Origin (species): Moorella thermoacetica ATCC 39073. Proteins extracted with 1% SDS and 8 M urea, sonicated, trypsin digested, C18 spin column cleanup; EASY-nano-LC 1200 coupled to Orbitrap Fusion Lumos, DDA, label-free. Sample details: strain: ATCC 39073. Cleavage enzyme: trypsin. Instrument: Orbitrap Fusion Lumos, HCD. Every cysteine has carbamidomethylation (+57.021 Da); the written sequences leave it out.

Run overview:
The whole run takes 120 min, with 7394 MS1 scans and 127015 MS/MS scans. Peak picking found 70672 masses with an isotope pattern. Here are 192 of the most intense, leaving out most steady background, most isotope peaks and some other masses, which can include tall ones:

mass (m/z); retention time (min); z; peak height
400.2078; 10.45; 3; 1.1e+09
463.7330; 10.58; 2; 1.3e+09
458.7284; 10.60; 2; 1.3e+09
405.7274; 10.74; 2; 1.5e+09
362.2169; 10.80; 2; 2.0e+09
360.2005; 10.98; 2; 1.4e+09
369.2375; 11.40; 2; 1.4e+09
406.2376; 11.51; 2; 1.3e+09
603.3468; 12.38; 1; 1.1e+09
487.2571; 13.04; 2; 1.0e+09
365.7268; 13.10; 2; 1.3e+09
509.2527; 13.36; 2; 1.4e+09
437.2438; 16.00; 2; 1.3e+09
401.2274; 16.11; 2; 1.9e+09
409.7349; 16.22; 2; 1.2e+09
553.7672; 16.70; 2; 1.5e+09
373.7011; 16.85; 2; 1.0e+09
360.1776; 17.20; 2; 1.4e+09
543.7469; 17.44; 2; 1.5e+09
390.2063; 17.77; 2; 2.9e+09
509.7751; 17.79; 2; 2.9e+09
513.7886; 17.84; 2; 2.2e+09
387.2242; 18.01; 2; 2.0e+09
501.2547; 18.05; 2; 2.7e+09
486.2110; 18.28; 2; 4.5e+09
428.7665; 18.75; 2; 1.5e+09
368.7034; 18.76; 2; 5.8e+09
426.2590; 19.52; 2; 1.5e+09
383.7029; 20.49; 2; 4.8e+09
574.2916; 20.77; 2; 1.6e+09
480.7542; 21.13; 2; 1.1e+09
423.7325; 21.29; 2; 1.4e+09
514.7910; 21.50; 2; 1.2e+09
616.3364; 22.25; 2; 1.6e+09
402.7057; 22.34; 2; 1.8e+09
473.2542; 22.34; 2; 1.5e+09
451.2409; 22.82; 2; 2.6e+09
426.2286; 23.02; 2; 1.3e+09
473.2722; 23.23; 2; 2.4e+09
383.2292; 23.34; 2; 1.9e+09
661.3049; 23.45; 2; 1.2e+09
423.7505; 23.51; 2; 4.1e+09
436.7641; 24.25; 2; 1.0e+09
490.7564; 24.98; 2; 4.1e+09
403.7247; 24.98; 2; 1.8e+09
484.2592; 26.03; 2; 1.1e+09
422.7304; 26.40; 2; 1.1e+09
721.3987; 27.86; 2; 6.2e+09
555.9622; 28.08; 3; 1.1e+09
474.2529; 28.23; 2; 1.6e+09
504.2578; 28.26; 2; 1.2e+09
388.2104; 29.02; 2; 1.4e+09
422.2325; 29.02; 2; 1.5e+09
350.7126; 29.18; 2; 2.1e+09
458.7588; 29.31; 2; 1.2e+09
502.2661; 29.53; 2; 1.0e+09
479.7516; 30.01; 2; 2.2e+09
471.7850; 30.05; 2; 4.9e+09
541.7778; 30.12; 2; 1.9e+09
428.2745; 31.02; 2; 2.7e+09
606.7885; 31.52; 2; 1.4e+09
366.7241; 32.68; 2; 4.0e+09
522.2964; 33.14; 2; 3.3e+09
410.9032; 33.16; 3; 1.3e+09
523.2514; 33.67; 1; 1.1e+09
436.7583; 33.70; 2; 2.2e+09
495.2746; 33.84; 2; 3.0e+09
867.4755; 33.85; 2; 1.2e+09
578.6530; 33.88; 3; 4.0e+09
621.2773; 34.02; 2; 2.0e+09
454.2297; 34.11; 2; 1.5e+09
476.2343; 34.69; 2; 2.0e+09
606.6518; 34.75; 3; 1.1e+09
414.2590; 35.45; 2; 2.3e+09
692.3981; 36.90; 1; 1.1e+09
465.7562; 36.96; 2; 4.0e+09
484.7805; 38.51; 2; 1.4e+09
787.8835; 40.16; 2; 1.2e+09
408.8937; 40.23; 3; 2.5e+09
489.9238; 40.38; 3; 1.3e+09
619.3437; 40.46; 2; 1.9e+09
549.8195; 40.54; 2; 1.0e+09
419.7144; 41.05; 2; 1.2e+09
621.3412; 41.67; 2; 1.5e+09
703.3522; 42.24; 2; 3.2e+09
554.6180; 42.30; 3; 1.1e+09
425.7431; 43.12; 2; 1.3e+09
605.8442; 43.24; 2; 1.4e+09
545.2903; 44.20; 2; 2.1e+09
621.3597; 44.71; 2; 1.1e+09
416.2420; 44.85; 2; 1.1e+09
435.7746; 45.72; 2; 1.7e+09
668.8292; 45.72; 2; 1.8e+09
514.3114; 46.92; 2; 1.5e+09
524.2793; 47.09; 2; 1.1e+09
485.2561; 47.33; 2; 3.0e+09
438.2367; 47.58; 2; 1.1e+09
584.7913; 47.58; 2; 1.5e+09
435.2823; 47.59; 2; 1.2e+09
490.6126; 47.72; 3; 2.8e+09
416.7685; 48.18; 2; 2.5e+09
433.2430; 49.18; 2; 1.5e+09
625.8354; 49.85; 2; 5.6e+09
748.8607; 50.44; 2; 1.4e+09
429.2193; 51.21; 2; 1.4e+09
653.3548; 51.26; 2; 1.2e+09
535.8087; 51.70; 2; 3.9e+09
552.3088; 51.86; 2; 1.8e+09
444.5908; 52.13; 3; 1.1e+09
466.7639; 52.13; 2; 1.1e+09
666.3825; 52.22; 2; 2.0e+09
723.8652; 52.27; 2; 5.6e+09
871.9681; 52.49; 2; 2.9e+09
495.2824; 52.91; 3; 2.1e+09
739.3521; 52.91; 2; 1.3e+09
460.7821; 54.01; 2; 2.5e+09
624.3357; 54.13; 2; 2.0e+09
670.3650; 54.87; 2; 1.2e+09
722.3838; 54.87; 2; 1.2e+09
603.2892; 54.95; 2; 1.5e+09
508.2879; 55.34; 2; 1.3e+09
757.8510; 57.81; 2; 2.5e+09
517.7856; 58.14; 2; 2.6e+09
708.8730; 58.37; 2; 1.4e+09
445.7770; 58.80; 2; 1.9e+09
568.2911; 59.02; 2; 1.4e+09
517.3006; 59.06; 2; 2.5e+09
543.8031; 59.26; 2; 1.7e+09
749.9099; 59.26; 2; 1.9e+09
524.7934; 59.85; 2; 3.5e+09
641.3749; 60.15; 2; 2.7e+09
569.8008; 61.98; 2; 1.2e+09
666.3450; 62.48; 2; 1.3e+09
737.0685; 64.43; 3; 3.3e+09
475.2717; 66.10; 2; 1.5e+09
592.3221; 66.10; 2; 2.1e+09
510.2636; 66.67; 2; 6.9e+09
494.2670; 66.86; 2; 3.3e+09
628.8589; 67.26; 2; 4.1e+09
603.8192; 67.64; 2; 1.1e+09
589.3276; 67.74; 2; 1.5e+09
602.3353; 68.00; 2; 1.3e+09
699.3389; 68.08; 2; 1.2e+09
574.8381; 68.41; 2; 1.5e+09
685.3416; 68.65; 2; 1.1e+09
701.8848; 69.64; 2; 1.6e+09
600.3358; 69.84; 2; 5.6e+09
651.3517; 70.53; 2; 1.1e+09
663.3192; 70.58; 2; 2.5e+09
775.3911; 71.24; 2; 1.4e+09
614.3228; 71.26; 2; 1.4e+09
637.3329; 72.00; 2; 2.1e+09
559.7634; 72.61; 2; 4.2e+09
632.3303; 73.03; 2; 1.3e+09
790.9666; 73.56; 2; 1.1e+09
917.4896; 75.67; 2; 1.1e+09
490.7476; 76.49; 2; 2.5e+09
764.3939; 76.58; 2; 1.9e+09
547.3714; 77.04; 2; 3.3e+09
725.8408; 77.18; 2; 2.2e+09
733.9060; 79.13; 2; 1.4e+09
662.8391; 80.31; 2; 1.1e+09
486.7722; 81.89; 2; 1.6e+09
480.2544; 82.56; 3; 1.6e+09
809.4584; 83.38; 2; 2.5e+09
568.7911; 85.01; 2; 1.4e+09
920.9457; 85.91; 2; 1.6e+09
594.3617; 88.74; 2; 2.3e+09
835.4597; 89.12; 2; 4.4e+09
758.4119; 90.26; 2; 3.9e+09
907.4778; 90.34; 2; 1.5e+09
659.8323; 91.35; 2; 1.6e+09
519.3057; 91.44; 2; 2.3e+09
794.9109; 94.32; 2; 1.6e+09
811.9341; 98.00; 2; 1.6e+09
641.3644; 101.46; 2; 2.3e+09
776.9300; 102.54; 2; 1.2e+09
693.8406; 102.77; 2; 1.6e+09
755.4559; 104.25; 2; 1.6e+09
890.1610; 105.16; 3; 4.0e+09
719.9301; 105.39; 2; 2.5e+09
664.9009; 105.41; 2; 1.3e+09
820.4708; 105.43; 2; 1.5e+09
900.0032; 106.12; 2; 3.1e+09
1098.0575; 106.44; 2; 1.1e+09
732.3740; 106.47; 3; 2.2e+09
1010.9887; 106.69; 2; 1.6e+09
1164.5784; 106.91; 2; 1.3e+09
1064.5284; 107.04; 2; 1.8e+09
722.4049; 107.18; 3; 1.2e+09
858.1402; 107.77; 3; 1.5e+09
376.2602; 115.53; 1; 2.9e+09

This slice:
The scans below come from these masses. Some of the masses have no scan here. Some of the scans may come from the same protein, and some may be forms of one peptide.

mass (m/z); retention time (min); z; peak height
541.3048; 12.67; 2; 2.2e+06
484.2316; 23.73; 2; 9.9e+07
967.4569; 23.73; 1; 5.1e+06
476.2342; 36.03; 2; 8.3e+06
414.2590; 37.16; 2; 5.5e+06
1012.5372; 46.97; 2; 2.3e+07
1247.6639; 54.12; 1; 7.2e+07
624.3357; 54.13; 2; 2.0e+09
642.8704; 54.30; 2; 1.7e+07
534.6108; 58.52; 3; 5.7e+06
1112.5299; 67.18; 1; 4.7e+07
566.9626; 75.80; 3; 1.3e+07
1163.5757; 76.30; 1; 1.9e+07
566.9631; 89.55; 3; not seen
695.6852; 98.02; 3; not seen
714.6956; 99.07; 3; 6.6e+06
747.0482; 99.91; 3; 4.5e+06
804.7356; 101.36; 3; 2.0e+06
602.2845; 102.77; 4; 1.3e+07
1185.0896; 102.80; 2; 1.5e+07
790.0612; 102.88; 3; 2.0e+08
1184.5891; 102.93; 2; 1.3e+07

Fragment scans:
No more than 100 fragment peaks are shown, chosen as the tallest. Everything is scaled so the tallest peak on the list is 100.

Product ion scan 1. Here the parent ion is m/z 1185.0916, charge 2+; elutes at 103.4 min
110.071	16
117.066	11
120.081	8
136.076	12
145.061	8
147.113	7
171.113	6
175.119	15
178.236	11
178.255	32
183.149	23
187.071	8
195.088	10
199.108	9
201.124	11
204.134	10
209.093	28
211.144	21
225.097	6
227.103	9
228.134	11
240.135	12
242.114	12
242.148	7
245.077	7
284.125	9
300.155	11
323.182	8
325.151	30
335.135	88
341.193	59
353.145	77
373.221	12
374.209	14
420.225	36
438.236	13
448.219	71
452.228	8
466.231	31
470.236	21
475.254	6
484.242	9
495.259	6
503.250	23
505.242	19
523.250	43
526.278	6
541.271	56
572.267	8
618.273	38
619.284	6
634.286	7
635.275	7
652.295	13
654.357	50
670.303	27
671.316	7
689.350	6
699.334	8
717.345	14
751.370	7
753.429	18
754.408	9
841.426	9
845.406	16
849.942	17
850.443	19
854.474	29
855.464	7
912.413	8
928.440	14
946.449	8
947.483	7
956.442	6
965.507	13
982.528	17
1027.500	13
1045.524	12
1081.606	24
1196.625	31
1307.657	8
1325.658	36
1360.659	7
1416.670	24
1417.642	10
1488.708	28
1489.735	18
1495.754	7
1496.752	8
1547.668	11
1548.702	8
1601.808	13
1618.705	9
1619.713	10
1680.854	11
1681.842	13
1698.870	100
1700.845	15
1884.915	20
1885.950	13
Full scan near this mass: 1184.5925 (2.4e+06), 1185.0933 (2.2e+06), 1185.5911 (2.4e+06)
Candidates, best first:
1. EPGSLGEPLYEDVQTVLAEHGK at M+1 (confidence 99%)
Fragment annotation: 110.071 -> H immonium, 117.066 -> int. GS-CO, 136.076 -> Y immonium, 145.061 -> int. GS, 147.113 -> y1+, 171.113 -> int. LG, 183.149 -> int. PL-CO, 187.071 -> int. GE, 195.088 -> int. HG, 199.108 -> a2+, 201.124 -> int. SL, 204.134 -> y2+, 209.093 -> b2-H2O+, 211.144 -> int. PL, 227.103 -> b2+, 228.134 -> int. VQ, 242.114 -> int. PGS, 245.077 -> int. ED, 284.125 -> b3+, 300.155 -> int. LGE, 323.182 -> y3-H2O+, 341.193 -> y3+, 353.145 -> b4-H2O+, 374.209 -> int. PLY, 452.228 -> y4-H2O+, 466.231 -> b5-H2O+, 470.236 -> y4+, 484.242 -> b5+, 503.250 -> int. EPLY, 523.250 -> b6-H2O+, 541.271 -> b6+, 618.273 -> int. PLYED, 652.295 -> b7-H2O+, 654.357 -> y6+, 670.303 -> b7+, 717.345 -> int. PLYEDV, 753.429 -> y7+, 841.426 -> y15-NH3++, 849.942 -> y15++, 850.443 -> y15++ M+1, 854.474 -> y8+, 965.507 -> y9-NH3+, 982.528 -> y9+, 1081.606 -> y10+, 1196.625 -> y11+, 1307.657 -> y12-H2O+, 1325.658 -> y12+, 1601.808 -> y14+, 1680.854 -> y15-H2O+, 1681.842 -> y15-NH3+, 1698.870 -> y15+, 1884.915 -> y17+

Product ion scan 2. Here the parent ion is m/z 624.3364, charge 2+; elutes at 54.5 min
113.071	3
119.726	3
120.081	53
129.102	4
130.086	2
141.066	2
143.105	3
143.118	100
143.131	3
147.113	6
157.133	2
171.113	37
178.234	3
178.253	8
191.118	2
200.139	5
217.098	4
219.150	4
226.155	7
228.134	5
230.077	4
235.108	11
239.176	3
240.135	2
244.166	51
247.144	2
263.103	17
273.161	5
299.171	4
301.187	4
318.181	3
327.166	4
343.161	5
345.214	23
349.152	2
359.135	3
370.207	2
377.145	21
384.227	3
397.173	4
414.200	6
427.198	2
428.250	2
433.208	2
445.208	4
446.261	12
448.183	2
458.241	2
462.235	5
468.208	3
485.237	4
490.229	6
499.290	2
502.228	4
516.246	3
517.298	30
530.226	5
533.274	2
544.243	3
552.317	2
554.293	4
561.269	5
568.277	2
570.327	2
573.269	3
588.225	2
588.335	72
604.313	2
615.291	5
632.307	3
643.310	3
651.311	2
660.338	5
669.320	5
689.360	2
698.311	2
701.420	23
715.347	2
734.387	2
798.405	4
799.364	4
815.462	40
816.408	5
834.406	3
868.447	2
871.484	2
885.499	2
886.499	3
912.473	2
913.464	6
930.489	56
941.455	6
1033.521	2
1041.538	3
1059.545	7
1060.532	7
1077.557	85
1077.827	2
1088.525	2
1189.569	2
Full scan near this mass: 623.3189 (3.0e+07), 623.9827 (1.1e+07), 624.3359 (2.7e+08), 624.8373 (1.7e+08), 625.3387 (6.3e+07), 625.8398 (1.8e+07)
Candidates, best first:
1. AVFDNLAATTPK (confidence 99%)
Fragment annotation: 120.081 -> F immonium, 129.102 -> y1-H2O+, 130.086 -> y1-NH3+, 143.118 -> a2+, 147.113 -> y1+, 171.113 -> b2+, 200.139 -> int. NL-CO, 219.150 -> int. VF-CO, 226.155 -> y2-H2O+, 228.134 -> int. NL, 230.077 -> int. DN, 235.108 -> int. FD-CO, 244.166 -> y2+, 247.144 -> int. VF, 263.103 -> int. FD, 299.171 -> int. NLA, 318.181 -> b3+, 343.161 -> int. DNL, 345.214 -> y3+, 370.207 -> int. NLAA, 377.145 -> int. FDN, 414.200 -> int. DNLA, 428.250 -> y4-H2O+, 433.208 -> b4+, 446.261 -> y4+, 490.229 -> int. FDNL, 499.290 -> y5-H2O+, 517.298 -> y5+, 530.226 -> b5-NH3+, 570.327 -> y6-H2O+, 588.335 -> y6+, 643.310 -> b6-NH3+, 660.338 -> b6+, 701.420 -> y7+, 815.462 -> y8+, 912.473 -> y9-H2O+, 913.464 -> y9-NH3+, 930.489 -> y9+, 1059.545 -> y10-H2O+, 1060.532 -> y10-NH3+, 1077.557 -> y10+

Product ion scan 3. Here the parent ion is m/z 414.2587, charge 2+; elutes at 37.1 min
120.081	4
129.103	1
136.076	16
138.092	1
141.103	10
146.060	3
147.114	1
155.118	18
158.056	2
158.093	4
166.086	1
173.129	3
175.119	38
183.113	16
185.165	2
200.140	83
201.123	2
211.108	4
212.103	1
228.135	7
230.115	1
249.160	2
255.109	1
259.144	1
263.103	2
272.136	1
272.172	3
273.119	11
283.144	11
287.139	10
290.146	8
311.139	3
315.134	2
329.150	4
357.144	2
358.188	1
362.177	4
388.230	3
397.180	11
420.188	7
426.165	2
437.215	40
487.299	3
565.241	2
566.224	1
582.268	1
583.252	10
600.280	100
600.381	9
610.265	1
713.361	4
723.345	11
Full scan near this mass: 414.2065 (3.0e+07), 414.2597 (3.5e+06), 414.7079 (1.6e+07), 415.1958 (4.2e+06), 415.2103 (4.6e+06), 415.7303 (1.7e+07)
Candidates, best first:
1. NILVVGGR (confidence 95%)
Fragment annotation: 158.093 -> y1-NH3+, 175.119 -> y1+, 200.140 -> a2+, 211.108 -> b2-NH3+, 228.135 -> b2+, 272.136 -> y3-NH3+, 388.230 -> y4+, 487.299 -> y5+, 600.381 -> y6+

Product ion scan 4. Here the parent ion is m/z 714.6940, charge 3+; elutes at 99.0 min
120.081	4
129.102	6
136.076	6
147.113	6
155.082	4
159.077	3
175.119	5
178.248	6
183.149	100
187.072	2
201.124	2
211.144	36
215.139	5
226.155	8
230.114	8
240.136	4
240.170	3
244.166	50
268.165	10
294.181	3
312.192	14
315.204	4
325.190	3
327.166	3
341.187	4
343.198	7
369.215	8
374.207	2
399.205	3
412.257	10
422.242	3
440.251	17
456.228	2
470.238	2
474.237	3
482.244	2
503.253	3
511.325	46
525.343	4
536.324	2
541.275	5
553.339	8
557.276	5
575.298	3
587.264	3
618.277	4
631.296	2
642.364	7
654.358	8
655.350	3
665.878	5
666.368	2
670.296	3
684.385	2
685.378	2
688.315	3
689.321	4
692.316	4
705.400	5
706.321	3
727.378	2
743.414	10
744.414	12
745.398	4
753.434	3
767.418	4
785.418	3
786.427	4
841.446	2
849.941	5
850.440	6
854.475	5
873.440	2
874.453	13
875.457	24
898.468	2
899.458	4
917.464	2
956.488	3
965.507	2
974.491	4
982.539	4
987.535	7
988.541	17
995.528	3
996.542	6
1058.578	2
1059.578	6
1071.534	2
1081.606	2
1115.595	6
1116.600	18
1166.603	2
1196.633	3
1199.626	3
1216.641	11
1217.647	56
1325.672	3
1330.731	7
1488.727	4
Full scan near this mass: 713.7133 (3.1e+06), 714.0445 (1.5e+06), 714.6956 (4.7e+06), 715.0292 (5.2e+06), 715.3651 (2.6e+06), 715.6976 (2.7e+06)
Candidates, best first:
1. GSLGEPLYEDVQTVLAEHGK (confidence 90%)
Fragment annotation: 129.102 -> y1-H2O+, 136.076 -> Y immonium, 147.113 -> y1+, 240.136 -> b3-H2O+, 470.238 -> y4+, 541.275 -> y5+, 753.434 -> y7+, 849.941 -> y15++, 850.440 -> y15++ M+1, 854.475 -> y8+, 965.507 -> y9-NH3+, 982.539 -> y9+, 1081.606 -> y10+, 1196.633 -> y11+, 1325.672 -> y12+, 1488.727 -> b14+

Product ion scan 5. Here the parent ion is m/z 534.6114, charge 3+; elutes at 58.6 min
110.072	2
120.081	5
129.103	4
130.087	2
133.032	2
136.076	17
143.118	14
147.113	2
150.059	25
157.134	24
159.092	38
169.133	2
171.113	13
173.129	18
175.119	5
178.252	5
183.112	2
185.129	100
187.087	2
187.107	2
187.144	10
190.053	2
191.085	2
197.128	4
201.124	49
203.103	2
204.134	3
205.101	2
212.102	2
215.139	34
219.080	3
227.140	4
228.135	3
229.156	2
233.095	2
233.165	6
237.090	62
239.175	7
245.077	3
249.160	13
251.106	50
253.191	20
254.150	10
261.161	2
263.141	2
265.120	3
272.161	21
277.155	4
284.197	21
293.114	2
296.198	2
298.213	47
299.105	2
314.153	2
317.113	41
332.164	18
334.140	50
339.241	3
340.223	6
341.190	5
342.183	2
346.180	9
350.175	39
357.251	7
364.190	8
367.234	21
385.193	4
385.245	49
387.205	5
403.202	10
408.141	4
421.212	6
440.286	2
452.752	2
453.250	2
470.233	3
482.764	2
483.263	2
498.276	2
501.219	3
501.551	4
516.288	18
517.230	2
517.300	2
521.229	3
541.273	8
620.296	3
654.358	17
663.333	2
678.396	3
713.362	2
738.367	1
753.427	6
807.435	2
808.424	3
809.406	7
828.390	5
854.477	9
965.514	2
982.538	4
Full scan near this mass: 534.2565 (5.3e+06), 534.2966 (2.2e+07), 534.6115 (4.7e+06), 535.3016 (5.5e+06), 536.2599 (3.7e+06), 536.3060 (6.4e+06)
Relative to scan 4, the neutral mass is about 540.25 Da lighter. Recurring here: that scan's y1+, y4+, y5+, y7+, y8+ and y9+.
Candidates, best first:
1. LYEDVQTVLAEHGK (confidence 90%)
Fragment annotation: 110.072 -> H immonium, 129.103 -> y1-H2O+, 130.087 -> y1-NH3+, 136.076 -> Y immonium, 147.113 -> y1+, 187.107 -> y2-NH3+, 204.134 -> y2+, 249.160 -> a2+, 277.155 -> b2+, 341.190 -> y3+, 470.233 -> y4+, 482.764 -> y9-H2O++, 483.263 -> y9-NH3++, 521.229 -> b4+, 541.273 -> y5+, 620.296 -> b5+, 654.358 -> y6+, 663.333 -> y12++, 753.427 -> y7+, 854.477 -> y8+, 965.514 -> y9-NH3+, 982.538 -> y9+

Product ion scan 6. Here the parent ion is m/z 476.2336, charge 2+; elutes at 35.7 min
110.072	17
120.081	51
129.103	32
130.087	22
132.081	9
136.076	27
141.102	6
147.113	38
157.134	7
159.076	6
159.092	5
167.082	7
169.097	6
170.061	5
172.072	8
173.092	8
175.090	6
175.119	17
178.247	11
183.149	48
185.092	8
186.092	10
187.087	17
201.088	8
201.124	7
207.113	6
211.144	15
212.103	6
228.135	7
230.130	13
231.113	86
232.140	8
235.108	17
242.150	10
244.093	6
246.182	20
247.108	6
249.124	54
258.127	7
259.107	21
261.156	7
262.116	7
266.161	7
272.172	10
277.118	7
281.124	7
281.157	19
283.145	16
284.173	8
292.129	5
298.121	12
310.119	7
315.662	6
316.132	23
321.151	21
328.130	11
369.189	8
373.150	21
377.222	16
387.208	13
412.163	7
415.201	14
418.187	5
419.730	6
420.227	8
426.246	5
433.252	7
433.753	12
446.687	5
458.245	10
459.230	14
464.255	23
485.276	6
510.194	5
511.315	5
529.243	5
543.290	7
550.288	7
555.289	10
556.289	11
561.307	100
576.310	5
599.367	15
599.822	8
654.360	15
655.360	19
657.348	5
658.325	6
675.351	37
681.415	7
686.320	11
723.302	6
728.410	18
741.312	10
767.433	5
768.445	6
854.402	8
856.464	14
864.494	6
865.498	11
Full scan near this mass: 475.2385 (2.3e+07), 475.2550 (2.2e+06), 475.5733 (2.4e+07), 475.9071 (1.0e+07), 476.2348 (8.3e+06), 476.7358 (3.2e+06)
Candidates, best first:
1. EFNPSMVK (confidence 99%)
Fragment annotation: 120.081 -> F immonium, 129.103 -> y1-H2O+, 130.087 -> y1-NH3+, 147.113 -> y1+, 246.182 -> y2+, 249.124 -> a2+, 259.107 -> b2-H2O+, 277.118 -> b2+, 281.157 -> y5++, 298.121 -> int. PSM-H2O, 316.132 -> int. PSM, 373.150 -> b3-H2O+, 377.222 -> y3+, 415.201 -> int. PSMV, 464.255 -> y4+, 561.307 -> y5+, 658.325 -> y6-NH3+, 675.351 -> y6+

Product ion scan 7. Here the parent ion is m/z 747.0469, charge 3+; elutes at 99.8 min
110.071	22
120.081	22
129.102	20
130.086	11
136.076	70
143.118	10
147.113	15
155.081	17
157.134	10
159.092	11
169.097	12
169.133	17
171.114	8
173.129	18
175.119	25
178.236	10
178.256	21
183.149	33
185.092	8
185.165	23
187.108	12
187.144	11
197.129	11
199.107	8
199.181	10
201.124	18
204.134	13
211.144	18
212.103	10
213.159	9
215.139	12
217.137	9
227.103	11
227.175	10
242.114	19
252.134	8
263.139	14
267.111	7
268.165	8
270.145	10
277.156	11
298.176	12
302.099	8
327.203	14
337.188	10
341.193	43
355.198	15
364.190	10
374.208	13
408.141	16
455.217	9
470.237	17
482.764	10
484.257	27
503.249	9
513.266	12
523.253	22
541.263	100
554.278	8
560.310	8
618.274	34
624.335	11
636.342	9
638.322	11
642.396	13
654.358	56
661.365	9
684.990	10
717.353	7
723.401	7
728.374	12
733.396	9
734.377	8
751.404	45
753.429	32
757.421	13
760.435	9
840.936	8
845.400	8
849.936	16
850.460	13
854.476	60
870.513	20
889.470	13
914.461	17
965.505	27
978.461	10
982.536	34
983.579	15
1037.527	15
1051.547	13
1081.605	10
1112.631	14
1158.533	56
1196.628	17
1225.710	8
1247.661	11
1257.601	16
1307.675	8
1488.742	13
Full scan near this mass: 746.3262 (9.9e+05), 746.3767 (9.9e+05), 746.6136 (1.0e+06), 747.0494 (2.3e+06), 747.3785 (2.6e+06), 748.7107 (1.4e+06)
Compared with scan 4, the neutral mass is about 97.06 Da heavier. Shared peaks include that scan's y1+, y4+, y7+, y8+, y9+, y10+, y11+ and y15++.
Candidates, best first:
1. PGSLGEPLYEDVQTVLAEHGK (confidence 99%)
Fragment annotation: 110.071 -> H immonium, 129.102 -> y1-H2O+, 130.086 -> y1-NH3+, 136.076 -> Y immonium, 143.118 -> int. LG-CO, 147.113 -> y1+, 155.081 -> b2+, 171.114 -> int. LG, 173.129 -> int. SL-CO, 183.149 -> int. PL-CO, 185.165 -> int. VL-CO, 187.108 -> y2-NH3+, 199.107 -> int. EP-CO, 201.124 -> int. SL, 204.134 -> y2+, 211.144 -> int. PL, 213.159 -> int. VL, 227.103 -> int. EP, 242.114 -> b3+, 267.111 -> int. EH, 277.156 -> int. LY, 327.203 -> a4+, 337.188 -> b4-H2O+, 341.193 -> y3+, 355.198 -> b4+, 374.208 -> int. PLY, 408.141 -> int. YED, 470.237 -> y4+, 482.764 -> y9-H2O++, 503.249 -> int. EPLY, 513.266 -> a6+, 523.253 -> b6-H2O+, 541.263 -> b6+, 618.274 -> int. PLYED, 636.342 -> y6-H2O+, 638.322 -> b7+, 654.358 -> y6+, 723.401 -> a8+, 733.396 -> b8-H2O+, 751.404 -> b8+, 753.429 -> y7+, 840.936 -> y15-H2O++, 849.936 -> y15++, 854.476 -> y8+, 914.461 -> b9+, 965.505 -> y9-NH3+, 982.536 -> y9+, 1081.605 -> y10+, 1158.533 -> b11+, 1196.628 -> y11+, 1257.601 -> b12+, 1307.675 -> y12-H2O+, 1488.742 -> y13+

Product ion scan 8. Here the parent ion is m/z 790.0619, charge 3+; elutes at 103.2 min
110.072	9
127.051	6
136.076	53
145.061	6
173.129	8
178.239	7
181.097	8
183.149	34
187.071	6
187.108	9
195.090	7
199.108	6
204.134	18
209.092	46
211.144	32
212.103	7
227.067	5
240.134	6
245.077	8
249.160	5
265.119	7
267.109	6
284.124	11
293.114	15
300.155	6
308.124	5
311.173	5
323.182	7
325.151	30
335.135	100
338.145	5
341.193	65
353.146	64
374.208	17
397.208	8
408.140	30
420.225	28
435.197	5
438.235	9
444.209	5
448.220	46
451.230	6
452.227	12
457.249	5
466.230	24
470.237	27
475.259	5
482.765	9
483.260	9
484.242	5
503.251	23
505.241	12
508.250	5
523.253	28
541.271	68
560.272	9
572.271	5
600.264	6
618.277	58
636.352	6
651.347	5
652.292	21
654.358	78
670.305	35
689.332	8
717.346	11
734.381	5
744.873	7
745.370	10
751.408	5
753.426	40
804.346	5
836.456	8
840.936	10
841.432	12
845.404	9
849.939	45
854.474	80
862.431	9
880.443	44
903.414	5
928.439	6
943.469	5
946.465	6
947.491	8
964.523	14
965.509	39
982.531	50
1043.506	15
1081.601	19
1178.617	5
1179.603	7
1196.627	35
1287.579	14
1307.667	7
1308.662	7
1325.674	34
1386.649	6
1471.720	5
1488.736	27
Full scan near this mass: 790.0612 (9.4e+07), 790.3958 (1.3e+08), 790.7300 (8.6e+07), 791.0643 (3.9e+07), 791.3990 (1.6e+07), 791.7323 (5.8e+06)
Relative to scan 7, the neutral mass is about 129.04 Da heavier. Recurring here: that scan's y6+, y7+, y8+, y9+, y10+, y11+, y13+ and y15++. Moved by the same mass: that scan's b2+ to 284.124 (b3+ here), b4+ to 484.242 (b5+ here), b6+ to 670.305 (b7+ here), b8+ to 880.443 (b9+ here), b9+ to 1043.506 (b10+ here).
Candidates, best first:
1. EPGSLGEPLYEDVQTVLAEHGK (confidence 98%)
Fragment annotation: 110.072 -> H immonium, 127.051 -> int. GS-H2O, 136.076 -> Y immonium, 145.061 -> int. GS, 183.149 -> int. PL-CO, 187.071 -> int. GE, 187.108 -> y2-NH3+, 199.108 -> a2+, 204.134 -> y2+, 209.092 -> b2-H2O+, 211.144 -> int. PL, 227.067 -> int. ED-H2O, 245.077 -> int. ED, 265.119 -> int. YE-CO, 267.109 -> int. EH, 284.124 -> b3+, 293.114 -> int. YE, 300.155 -> int. LGE, 323.182 -> y3-H2O+, 338.145 -> int. AEH, 341.193 -> y3+, 353.146 -> b4-H2O+, 374.208 -> int. PLY, 397.208 -> int. LGEP, 408.140 -> int. YED, 444.209 -> int. DVQT, 451.230 -> int. LAEH, 452.227 -> y4-H2O+, 466.230 -> b5-H2O+, 470.237 -> y4+, 482.765 -> y9-H2O++, 483.260 -> y9-NH3++, 484.242 -> b5+, 503.251 -> int. EPLY, 523.253 -> b6-H2O+, 618.277 -> int. PLYED, 636.352 -> y6-H2O+, 652.292 -> b7-H2O+, 654.358 -> y6+, 670.305 -> b7+, 717.346 -> int. PLYEDV, 744.873 -> y13++, 745.370 -> y13++ M+1, 753.426 -> y7+, 836.456 -> y8-H2O+, 840.936 -> y15-H2O++, 841.432 -> y15-NH3++, 849.939 -> y15++, 854.474 -> y8+, 862.431 -> b9-H2O+, 880.443 -> b9+, 964.523 -> y9-H2O+, 965.509 -> y9-NH3+, 982.531 -> y9+, 1043.506 -> b10+, 1081.601 -> y10+, 1178.617 -> y11-H2O+, 1179.603 -> y11-NH3+, 1196.627 -> y11+, 1287.579 -> b12+, 1307.667 -> y12-H2O+, 1308.662 -> y12-H2O+ M+1, 1325.674 -> y12+, 1386.649 -> b13+, 1471.720 -> y13-NH3+, 1488.736 -> y13+

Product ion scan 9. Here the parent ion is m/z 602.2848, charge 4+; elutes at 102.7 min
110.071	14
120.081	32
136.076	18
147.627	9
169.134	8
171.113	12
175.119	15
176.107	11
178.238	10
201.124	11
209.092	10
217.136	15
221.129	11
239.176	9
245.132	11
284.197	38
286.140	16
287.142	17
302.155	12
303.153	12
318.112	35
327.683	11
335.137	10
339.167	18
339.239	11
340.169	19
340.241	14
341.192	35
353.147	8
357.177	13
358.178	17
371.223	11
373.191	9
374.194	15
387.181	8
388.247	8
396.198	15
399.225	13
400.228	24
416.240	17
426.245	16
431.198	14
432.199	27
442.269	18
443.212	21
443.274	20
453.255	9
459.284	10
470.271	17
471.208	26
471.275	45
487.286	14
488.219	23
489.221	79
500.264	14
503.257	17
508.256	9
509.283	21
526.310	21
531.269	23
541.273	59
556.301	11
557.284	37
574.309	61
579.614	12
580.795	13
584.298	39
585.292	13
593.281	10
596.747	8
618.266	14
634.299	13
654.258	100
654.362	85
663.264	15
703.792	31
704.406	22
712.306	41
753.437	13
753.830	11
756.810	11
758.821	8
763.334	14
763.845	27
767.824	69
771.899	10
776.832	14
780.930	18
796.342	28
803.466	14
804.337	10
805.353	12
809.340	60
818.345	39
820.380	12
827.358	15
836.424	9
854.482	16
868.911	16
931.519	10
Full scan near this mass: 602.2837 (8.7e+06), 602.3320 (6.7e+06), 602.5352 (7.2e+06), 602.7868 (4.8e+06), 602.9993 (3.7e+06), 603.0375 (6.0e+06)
Candidates, best first:
1. EPGSLGEPLYEDVQTVLAEHGK with a calcium ion in place of two protons (+37.947 Da) (unlocalised) (confidence 40%)
2. another sequence or form (confidence 60%)
Fragment annotation: 110.071 -> H immonium, 136.076 -> Y immonium, 209.092 -> b2-H2O+, 327.683 -> y6++, 341.192 -> y3+, 353.147 -> b4-H2O+, 541.273 -> y5+, 579.614 -> y15+++, 654.362 -> y6+, 753.437 -> y7+, 763.845 -> y13++, 820.380 -> y14++, 854.482 -> y8+, 868.911 -> y15++

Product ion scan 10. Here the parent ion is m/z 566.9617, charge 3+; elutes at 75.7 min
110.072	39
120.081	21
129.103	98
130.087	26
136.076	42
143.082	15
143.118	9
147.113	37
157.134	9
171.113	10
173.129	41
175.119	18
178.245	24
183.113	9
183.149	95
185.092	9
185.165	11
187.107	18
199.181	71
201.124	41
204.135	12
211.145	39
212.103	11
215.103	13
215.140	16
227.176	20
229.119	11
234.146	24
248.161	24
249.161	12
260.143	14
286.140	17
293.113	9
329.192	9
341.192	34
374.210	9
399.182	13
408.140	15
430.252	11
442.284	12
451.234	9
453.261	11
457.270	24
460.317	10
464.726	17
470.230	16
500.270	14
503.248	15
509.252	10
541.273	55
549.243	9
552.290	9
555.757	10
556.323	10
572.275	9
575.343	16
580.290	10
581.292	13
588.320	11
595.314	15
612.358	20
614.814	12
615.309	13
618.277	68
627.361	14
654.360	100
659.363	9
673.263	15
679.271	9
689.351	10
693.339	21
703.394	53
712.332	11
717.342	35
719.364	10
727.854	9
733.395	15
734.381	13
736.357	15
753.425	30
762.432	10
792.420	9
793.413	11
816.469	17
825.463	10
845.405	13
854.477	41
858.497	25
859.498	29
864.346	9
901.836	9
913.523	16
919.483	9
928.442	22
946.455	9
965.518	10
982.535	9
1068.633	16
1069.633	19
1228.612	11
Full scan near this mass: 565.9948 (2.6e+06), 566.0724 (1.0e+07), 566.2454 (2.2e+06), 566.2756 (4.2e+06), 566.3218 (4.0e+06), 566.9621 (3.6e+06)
Relative to scan 5, the neutral mass is about 97.05 Da heavier. Shared peaks include that scan's y2+, y3+, y4+, y5+, y6+, y7+, y8+ and y9+. Shifted by that mass: scan 5's b2+ to 374.210 (b3+ here), b4+ to 618.277 (b5+ here), b5+ to 717.342 (b6+ here).
Candidates, best first:
1. PLYEDVQTVLAEHGK (confidence 99%)
Fragment annotation: 110.072 -> H immonium, 129.103 -> y1-H2O+, 130.087 -> y1-NH3+, 136.076 -> Y immonium, 147.113 -> y1+, 183.149 -> a2+, 187.107 -> y2-NH3+, 204.135 -> y2+, 211.145 -> b2+, 341.192 -> y3+, 374.210 -> b3+, 408.140 -> int. YED, 451.234 -> int. LAEH, 470.230 -> y4+, 503.248 -> b4+, 541.273 -> y5+, 618.277 -> b5+, 654.360 -> y6+, 689.351 -> a6+, 717.342 -> b6+, 736.357 -> y13-NH3++, 753.425 -> y7+, 792.420 -> y14-H2O++, 845.405 -> b7+, 854.477 -> y8+, 928.442 -> b8-H2O+, 946.455 -> b8+, 965.518 -> y9-NH3+, 982.535 -> y9+

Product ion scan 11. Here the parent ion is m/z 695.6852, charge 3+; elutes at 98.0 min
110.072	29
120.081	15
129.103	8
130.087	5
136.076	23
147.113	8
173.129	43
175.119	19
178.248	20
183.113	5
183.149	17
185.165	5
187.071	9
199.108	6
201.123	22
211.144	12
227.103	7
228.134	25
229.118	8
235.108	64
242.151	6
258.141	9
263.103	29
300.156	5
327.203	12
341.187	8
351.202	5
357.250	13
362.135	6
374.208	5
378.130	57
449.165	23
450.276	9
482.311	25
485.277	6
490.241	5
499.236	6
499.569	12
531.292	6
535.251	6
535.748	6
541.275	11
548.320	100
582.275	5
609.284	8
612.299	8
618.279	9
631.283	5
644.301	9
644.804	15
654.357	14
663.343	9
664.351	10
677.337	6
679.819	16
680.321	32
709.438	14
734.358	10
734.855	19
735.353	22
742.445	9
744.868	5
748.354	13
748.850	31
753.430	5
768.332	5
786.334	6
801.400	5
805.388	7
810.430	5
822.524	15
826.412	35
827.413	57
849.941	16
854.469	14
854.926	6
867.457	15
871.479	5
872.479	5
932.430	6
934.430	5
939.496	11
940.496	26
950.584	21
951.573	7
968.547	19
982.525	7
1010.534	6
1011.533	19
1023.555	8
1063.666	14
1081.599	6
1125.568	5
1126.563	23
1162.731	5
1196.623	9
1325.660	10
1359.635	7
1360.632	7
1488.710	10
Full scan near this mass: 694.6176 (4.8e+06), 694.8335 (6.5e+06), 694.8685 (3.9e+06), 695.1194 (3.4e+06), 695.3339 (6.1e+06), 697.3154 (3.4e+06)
Against scan 4, the neutral mass is about 57.03 Da lighter. Shared peaks include scan 4's y5+, y7+, y8+, y9+, y10+, y11+, y12+ and y15++.
Candidates, best first:
1. SLGEPLYEDVQTVLAEHGK (confidence 99%)
Fragment annotation: 110.072 -> H immonium, 129.103 -> y1-H2O+, 130.087 -> y1-NH3+, 136.076 -> Y immonium, 147.113 -> y1+, 173.129 -> a2+, 183.113 -> b2-H2O+, 201.123 -> b2+, 258.141 -> b3+, 341.187 -> y3+, 541.275 -> y5+, 654.357 -> y6+, 663.343 -> y12++, 744.868 -> y13++, 753.430 -> y7+, 801.400 -> y14++, 849.941 -> y15++, 854.469 -> y8+, 982.525 -> y9+, 1081.599 -> y10+, 1196.623 -> y11+, 1325.660 -> y12+, 1488.710 -> y13+

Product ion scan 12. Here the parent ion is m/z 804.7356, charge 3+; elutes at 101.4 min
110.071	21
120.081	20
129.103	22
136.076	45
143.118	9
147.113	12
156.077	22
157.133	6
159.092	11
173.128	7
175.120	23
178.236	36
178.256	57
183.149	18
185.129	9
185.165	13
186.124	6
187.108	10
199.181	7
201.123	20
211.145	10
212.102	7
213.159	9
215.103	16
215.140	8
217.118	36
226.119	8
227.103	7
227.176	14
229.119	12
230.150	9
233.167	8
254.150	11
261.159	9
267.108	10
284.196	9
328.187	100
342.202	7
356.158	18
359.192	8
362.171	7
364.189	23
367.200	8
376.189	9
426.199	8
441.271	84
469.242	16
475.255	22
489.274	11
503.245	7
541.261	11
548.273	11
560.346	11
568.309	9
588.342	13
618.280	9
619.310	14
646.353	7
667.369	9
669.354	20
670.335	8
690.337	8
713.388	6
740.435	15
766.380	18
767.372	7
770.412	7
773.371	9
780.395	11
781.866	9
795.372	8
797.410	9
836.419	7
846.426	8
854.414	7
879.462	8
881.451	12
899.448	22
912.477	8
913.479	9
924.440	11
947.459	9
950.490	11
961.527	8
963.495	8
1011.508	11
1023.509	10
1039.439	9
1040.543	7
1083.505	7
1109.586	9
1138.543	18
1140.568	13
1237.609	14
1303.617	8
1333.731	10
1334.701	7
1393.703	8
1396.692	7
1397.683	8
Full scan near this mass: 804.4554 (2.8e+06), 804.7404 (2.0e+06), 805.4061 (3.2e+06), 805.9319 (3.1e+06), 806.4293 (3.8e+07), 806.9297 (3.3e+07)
Candidates, best first:
1. TKEPGSLGEPLYEDVQTVLAEH (confidence 99%)
Fragment annotation: 110.071 -> H immonium, 136.076 -> Y immonium, 156.077 -> y1+, 226.119 -> y4-H2O++, 230.150 -> b2+, 267.108 -> y2-H2O+, 284.196 -> int. VLA, 356.158 -> y3+, 359.192 -> b3+, 469.242 -> y4+, 541.261 -> int. PGSLGE, 568.309 -> y5+, 618.280 -> int. PLYED, 669.354 -> y6+, 713.388 -> b7+, 770.412 -> b8+, 780.395 -> y7-NH3+, 797.410 -> y7+, 879.462 -> y8-NH3+, 899.448 -> b9+, 1011.508 -> y9+, 1083.505 -> y20-NH3++, 1109.586 -> b11+, 1303.617 -> y11+

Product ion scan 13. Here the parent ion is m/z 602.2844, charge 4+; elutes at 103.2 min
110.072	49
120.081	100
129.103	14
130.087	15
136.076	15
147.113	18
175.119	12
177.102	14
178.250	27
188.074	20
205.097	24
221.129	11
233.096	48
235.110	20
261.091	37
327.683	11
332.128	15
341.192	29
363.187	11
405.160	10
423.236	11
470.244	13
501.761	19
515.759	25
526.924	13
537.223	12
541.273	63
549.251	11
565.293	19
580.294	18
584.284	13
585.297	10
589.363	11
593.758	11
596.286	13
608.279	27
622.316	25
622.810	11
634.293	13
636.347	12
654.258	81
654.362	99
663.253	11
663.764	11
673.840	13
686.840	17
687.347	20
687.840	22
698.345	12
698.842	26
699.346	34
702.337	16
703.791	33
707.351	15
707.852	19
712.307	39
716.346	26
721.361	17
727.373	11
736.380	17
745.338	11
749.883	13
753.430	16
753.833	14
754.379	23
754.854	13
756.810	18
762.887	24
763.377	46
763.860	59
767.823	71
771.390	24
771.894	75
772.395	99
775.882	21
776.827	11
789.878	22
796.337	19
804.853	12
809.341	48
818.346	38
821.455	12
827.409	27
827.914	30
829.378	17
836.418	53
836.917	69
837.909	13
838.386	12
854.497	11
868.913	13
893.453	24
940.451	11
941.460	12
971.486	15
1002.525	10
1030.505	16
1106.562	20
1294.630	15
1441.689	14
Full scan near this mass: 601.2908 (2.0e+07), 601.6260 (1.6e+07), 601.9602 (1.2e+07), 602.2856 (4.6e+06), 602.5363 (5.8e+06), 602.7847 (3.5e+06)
Candidates, best first:
1. EPGSLGEPLYEDVQTVLAEHGK + a calcium ion in place of two protons (+37.947 Da) (site open) (confidence 40%)
2. another sequence or form (confidence 60%)
Fragment annotation: 110.072 -> H immonium, 129.103 -> y1-H2O+, 130.087 -> y1-NH3+, 136.076 -> Y immonium, 147.113 -> y1+, 327.683 -> y6++, 341.192 -> y3+, 470.244 -> y4+, 541.273 -> y5+, 636.347 -> y6-H2O+, 654.362 -> y6+, 753.430 -> y7+, 868.913 -> y15++

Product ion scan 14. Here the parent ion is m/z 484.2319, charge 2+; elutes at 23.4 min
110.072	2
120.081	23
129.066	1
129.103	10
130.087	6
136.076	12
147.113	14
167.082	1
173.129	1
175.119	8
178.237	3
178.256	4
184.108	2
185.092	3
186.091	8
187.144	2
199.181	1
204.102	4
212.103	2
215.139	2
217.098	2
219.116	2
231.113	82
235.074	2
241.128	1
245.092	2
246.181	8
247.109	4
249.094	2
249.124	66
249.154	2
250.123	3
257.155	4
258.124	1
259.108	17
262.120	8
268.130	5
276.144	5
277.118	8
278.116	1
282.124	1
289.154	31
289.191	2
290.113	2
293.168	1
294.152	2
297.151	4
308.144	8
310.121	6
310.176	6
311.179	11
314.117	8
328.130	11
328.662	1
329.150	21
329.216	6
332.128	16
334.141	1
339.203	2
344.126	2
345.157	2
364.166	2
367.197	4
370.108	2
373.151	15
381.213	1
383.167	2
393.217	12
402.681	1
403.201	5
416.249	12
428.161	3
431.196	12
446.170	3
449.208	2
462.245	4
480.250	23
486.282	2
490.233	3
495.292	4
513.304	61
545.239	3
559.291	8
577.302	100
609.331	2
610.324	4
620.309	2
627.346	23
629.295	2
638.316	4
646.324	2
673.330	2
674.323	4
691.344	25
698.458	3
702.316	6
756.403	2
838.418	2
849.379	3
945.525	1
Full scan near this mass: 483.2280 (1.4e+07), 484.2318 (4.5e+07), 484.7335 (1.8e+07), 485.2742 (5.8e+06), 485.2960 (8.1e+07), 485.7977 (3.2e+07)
Relative to scan 6, the neutral mass is about 16.00 Da heavier. Recurring here: scan 6's b2+, y1+ and y2+. Moved by the same mass, divided by the ion's charge: that scan's y3+ to 393.217, y4+ to 480.250, y5+ to 577.302, y5++ to 289.154, y6+ to 691.344.
Candidates, best first:
1. EFNPSM[Oxidation]VK (confidence 99%)
Fragment annotation: 120.081 -> F immonium, 129.103 -> y1-H2O+, 130.087 -> y1-NH3+, 147.113 -> y1+, 167.082 -> int. PS-H2O, 184.108 -> int. NP-CO, 185.092 -> int. PS, 212.103 -> int. NP, 219.116 -> int. M[Oxidation]V-CO, 235.074 -> int. SM[Oxidation], 246.181 -> y2+, 247.109 -> int. M[Oxidation]V, 249.124 -> a2+, 257.155 -> y5-CH4SO++, 259.108 -> b2-H2O+, 262.120 -> int. FN, 277.118 -> b2+, 289.154 -> y5++, 314.117 -> int. PSM[Oxidation]-H2O, 329.216 -> y3-CH4SO+, 332.128 -> int. PSM[Oxidation], 334.141 -> int. SM[Oxidation]V, 373.151 -> b3-H2O+, 393.217 -> y3+, 416.249 -> y4-CH4SO+, 431.196 -> int. PSM[Oxidation]V, 446.170 -> int. NPSM[Oxidation], 480.250 -> y4+, 513.304 -> y5-CH4SO+, 559.291 -> y5-H2O+, 577.302 -> y5+, 627.346 -> y6-CH4SO+, 673.330 -> y6-H2O+, 674.323 -> y6-NH3+, 691.344 -> y6+, 838.418 -> y7+

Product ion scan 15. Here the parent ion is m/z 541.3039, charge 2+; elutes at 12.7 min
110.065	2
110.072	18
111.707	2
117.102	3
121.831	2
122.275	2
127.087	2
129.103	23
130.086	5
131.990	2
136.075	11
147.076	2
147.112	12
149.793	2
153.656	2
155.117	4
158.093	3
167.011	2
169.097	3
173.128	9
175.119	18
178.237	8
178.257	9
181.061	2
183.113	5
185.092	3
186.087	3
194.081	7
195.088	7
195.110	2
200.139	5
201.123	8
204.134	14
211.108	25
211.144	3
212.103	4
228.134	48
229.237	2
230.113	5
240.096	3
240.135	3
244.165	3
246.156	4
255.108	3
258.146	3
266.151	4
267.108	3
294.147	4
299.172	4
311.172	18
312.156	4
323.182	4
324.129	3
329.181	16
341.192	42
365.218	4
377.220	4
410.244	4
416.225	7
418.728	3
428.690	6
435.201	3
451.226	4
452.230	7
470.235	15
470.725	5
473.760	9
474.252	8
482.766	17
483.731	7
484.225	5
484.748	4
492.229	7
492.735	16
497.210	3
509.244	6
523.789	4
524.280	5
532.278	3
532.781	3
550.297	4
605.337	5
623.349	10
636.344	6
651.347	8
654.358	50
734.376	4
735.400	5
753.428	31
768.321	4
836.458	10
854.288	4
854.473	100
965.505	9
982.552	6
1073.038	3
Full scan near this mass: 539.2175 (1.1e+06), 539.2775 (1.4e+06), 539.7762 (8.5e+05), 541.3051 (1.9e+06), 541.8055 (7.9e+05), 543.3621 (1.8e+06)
Against scan 5, the neutral mass is about 520.22 Da lighter. Shared peaks include scan 5's y1+, y2+, y3+, y4+, y6+, y7+ and y8+.
Candidates, best first:
1. VQTVLAEHGK (confidence 99%)
Fragment annotation: 110.072 -> H immonium, 129.103 -> y1-H2O+, 130.086 -> y1-NH3+, 147.112 -> y1+, 173.128 -> int. TV-CO, 183.113 -> int. TV-H2O, 195.088 -> int. HG, 200.139 -> a2+, 201.123 -> int. TV, 204.134 -> y2+, 211.108 -> b2-NH3+, 212.103 -> int. QT-H2O, 228.134 -> b2+, 230.113 -> int. QT, 267.108 -> int. EH, 311.172 -> b3-H2O+, 312.156 -> b3-NH3+, 323.182 -> y3-H2O+, 324.129 -> int. EHG, 329.181 -> b3+, 341.192 -> y3+, 377.220 -> y7++, 410.244 -> b4-H2O+, 452.230 -> y4-H2O+, 470.235 -> y4+, 482.766 -> y9-H2O++, 636.344 -> y6-H2O+, 654.358 -> y6+, 753.428 -> y7+, 836.458 -> y8-H2O+, 854.473 -> y8+, 965.505 -> y9-NH3+

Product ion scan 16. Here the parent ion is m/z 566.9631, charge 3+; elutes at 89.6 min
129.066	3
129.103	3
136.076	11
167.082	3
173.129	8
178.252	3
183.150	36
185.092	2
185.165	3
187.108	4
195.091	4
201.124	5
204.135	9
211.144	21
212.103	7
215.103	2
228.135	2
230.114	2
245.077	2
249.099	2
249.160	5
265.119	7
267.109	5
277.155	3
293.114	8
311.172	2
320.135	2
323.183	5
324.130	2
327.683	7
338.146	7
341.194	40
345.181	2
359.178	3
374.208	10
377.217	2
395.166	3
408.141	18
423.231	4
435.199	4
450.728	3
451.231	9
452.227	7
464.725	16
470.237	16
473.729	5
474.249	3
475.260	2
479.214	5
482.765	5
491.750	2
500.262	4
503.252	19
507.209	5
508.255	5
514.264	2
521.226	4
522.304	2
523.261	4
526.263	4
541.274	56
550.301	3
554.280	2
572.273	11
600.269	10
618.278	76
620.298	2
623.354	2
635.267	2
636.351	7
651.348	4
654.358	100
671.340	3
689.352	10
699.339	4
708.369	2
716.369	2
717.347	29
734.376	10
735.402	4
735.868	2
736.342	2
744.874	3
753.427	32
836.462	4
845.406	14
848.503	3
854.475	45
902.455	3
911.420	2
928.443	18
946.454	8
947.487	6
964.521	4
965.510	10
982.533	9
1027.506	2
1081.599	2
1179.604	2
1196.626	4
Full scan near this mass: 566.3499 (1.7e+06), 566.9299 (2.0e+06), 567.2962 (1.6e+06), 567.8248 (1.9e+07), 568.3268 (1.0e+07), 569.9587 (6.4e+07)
The same precursor as scan 10, but 14 min later. Shared peaks include scan 10's y2+, y3+, y4+, y5+, y6+, y7+, y8+ and y9+.
Candidates, best first:
1. PLYEDVQTVLAEHGK (confidence 99%)
Fragment annotation: 129.103 -> y1-H2O+, 136.076 -> Y immonium, 173.129 -> int. TV-CO, 183.150 -> a2+, 187.108 -> y2-NH3+, 201.124 -> int. TV, 204.135 -> y2+, 211.144 -> b2+, 212.103 -> int. QT-H2O, 215.103 -> int. DV, 228.135 -> int. VQ, 230.114 -> int. QT, 245.077 -> int. ED, 249.099 -> int. EH-H2O, 249.160 -> int. LY-CO, 265.119 -> int. YE-CO, 267.109 -> int. EH, 277.155 -> int. LY, 293.114 -> int. YE, 320.135 -> int. AEH-H2O, 323.183 -> y3-H2O+, 324.130 -> int. EHG, 327.683 -> y6++, 338.146 -> int. AEH, 341.194 -> y3+, 374.208 -> b3+, 377.217 -> y7++, 395.166 -> int. AEHG, 408.141 -> int. YED, 451.231 -> int. LAEH, 452.227 -> y4-H2O+, 470.237 -> y4+, 482.765 -> y9-H2O++, 503.252 -> b4+, 507.209 -> int. YEDV, 521.226 -> int. LYED, 523.261 -> y5-H2O+, 541.274 -> y5+, 600.269 -> b5-H2O+, 618.278 -> b5+, 636.351 -> y6-H2O+, 654.358 -> y6+, 689.352 -> a6+, 699.339 -> b6-H2O+, 717.347 -> b6+, 735.868 -> y13-H2O++, 744.874 -> y13++, 753.427 -> y7+, 836.462 -> y8-H2O+, 845.406 -> b7+, 854.475 -> y8+, 928.443 -> b8-H2O+, 946.454 -> b8+, 964.521 -> y9-H2O+, 965.510 -> y9-NH3+, 982.533 -> y9+, 1027.506 -> b9-H2O+, 1081.599 -> y10+, 1179.604 -> y11-NH3+, 1196.626 -> y11+

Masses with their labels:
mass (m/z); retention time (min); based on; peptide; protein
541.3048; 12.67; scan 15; VQTVLAEHGK; Moth_0064
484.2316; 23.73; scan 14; EFNPSM[Oxidation]VK; Moth_0064
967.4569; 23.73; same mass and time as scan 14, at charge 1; EFNPSM[Oxidation]VK; Moth_0064
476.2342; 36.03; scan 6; EFNPSMVK; Moth_0064
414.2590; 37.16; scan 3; NILVVGGR; Moth_0064
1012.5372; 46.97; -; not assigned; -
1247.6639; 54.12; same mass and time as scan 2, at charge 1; AVFDNLAATTPK; Moth_0064
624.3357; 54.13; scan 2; AVFDNLAATTPK; Moth_0064
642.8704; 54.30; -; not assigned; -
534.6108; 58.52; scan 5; LYEDVQTVLAEHGK; Moth_0064
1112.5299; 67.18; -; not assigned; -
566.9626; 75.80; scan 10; PLYEDVQTVLAEHGK; Moth_0064
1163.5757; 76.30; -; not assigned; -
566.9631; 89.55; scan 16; PLYEDVQTVLAEHGK; Moth_0064
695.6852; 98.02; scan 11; SLGEPLYEDVQTVLAEHGK; Moth_0064
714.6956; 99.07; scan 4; GSLGEPLYEDVQTVLAEHGK; Moth_0064
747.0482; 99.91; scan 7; PGSLGEPLYEDVQTVLAEHGK; Moth_0064
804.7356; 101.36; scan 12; TKEPGSLGEPLYEDVQTVLAEH; Moth_0064
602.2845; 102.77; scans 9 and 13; EPGSLGEPLYEDVQTVLAEHGK and a calcium ion in place of two protons (+37.947 Da), position not fixed by the fragments (only a guess); Moth_0064, if the peptide is right
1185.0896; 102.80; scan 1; EPGSLGEPLYEDVQTVLAEHGK at M+1; Moth_0064
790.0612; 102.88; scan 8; EPGSLGEPLYEDVQTVLAEHGK; Moth_0064
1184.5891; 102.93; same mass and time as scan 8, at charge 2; EPGSLGEPLYEDVQTVLAEHGK; Moth_0064

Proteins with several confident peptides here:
- Scans 1, 2, 3, 4, 5, 6, 7, 8, 10, 11, 12, 14, 15 and 16: 11 peptides of Pyruvate:ferredoxin oxidoreductase (Moth_0064, Q2RMD6). These scans cover residues 328-359 and 366-385 of its 1171 residues. Scans 9 and 13 may belong here too.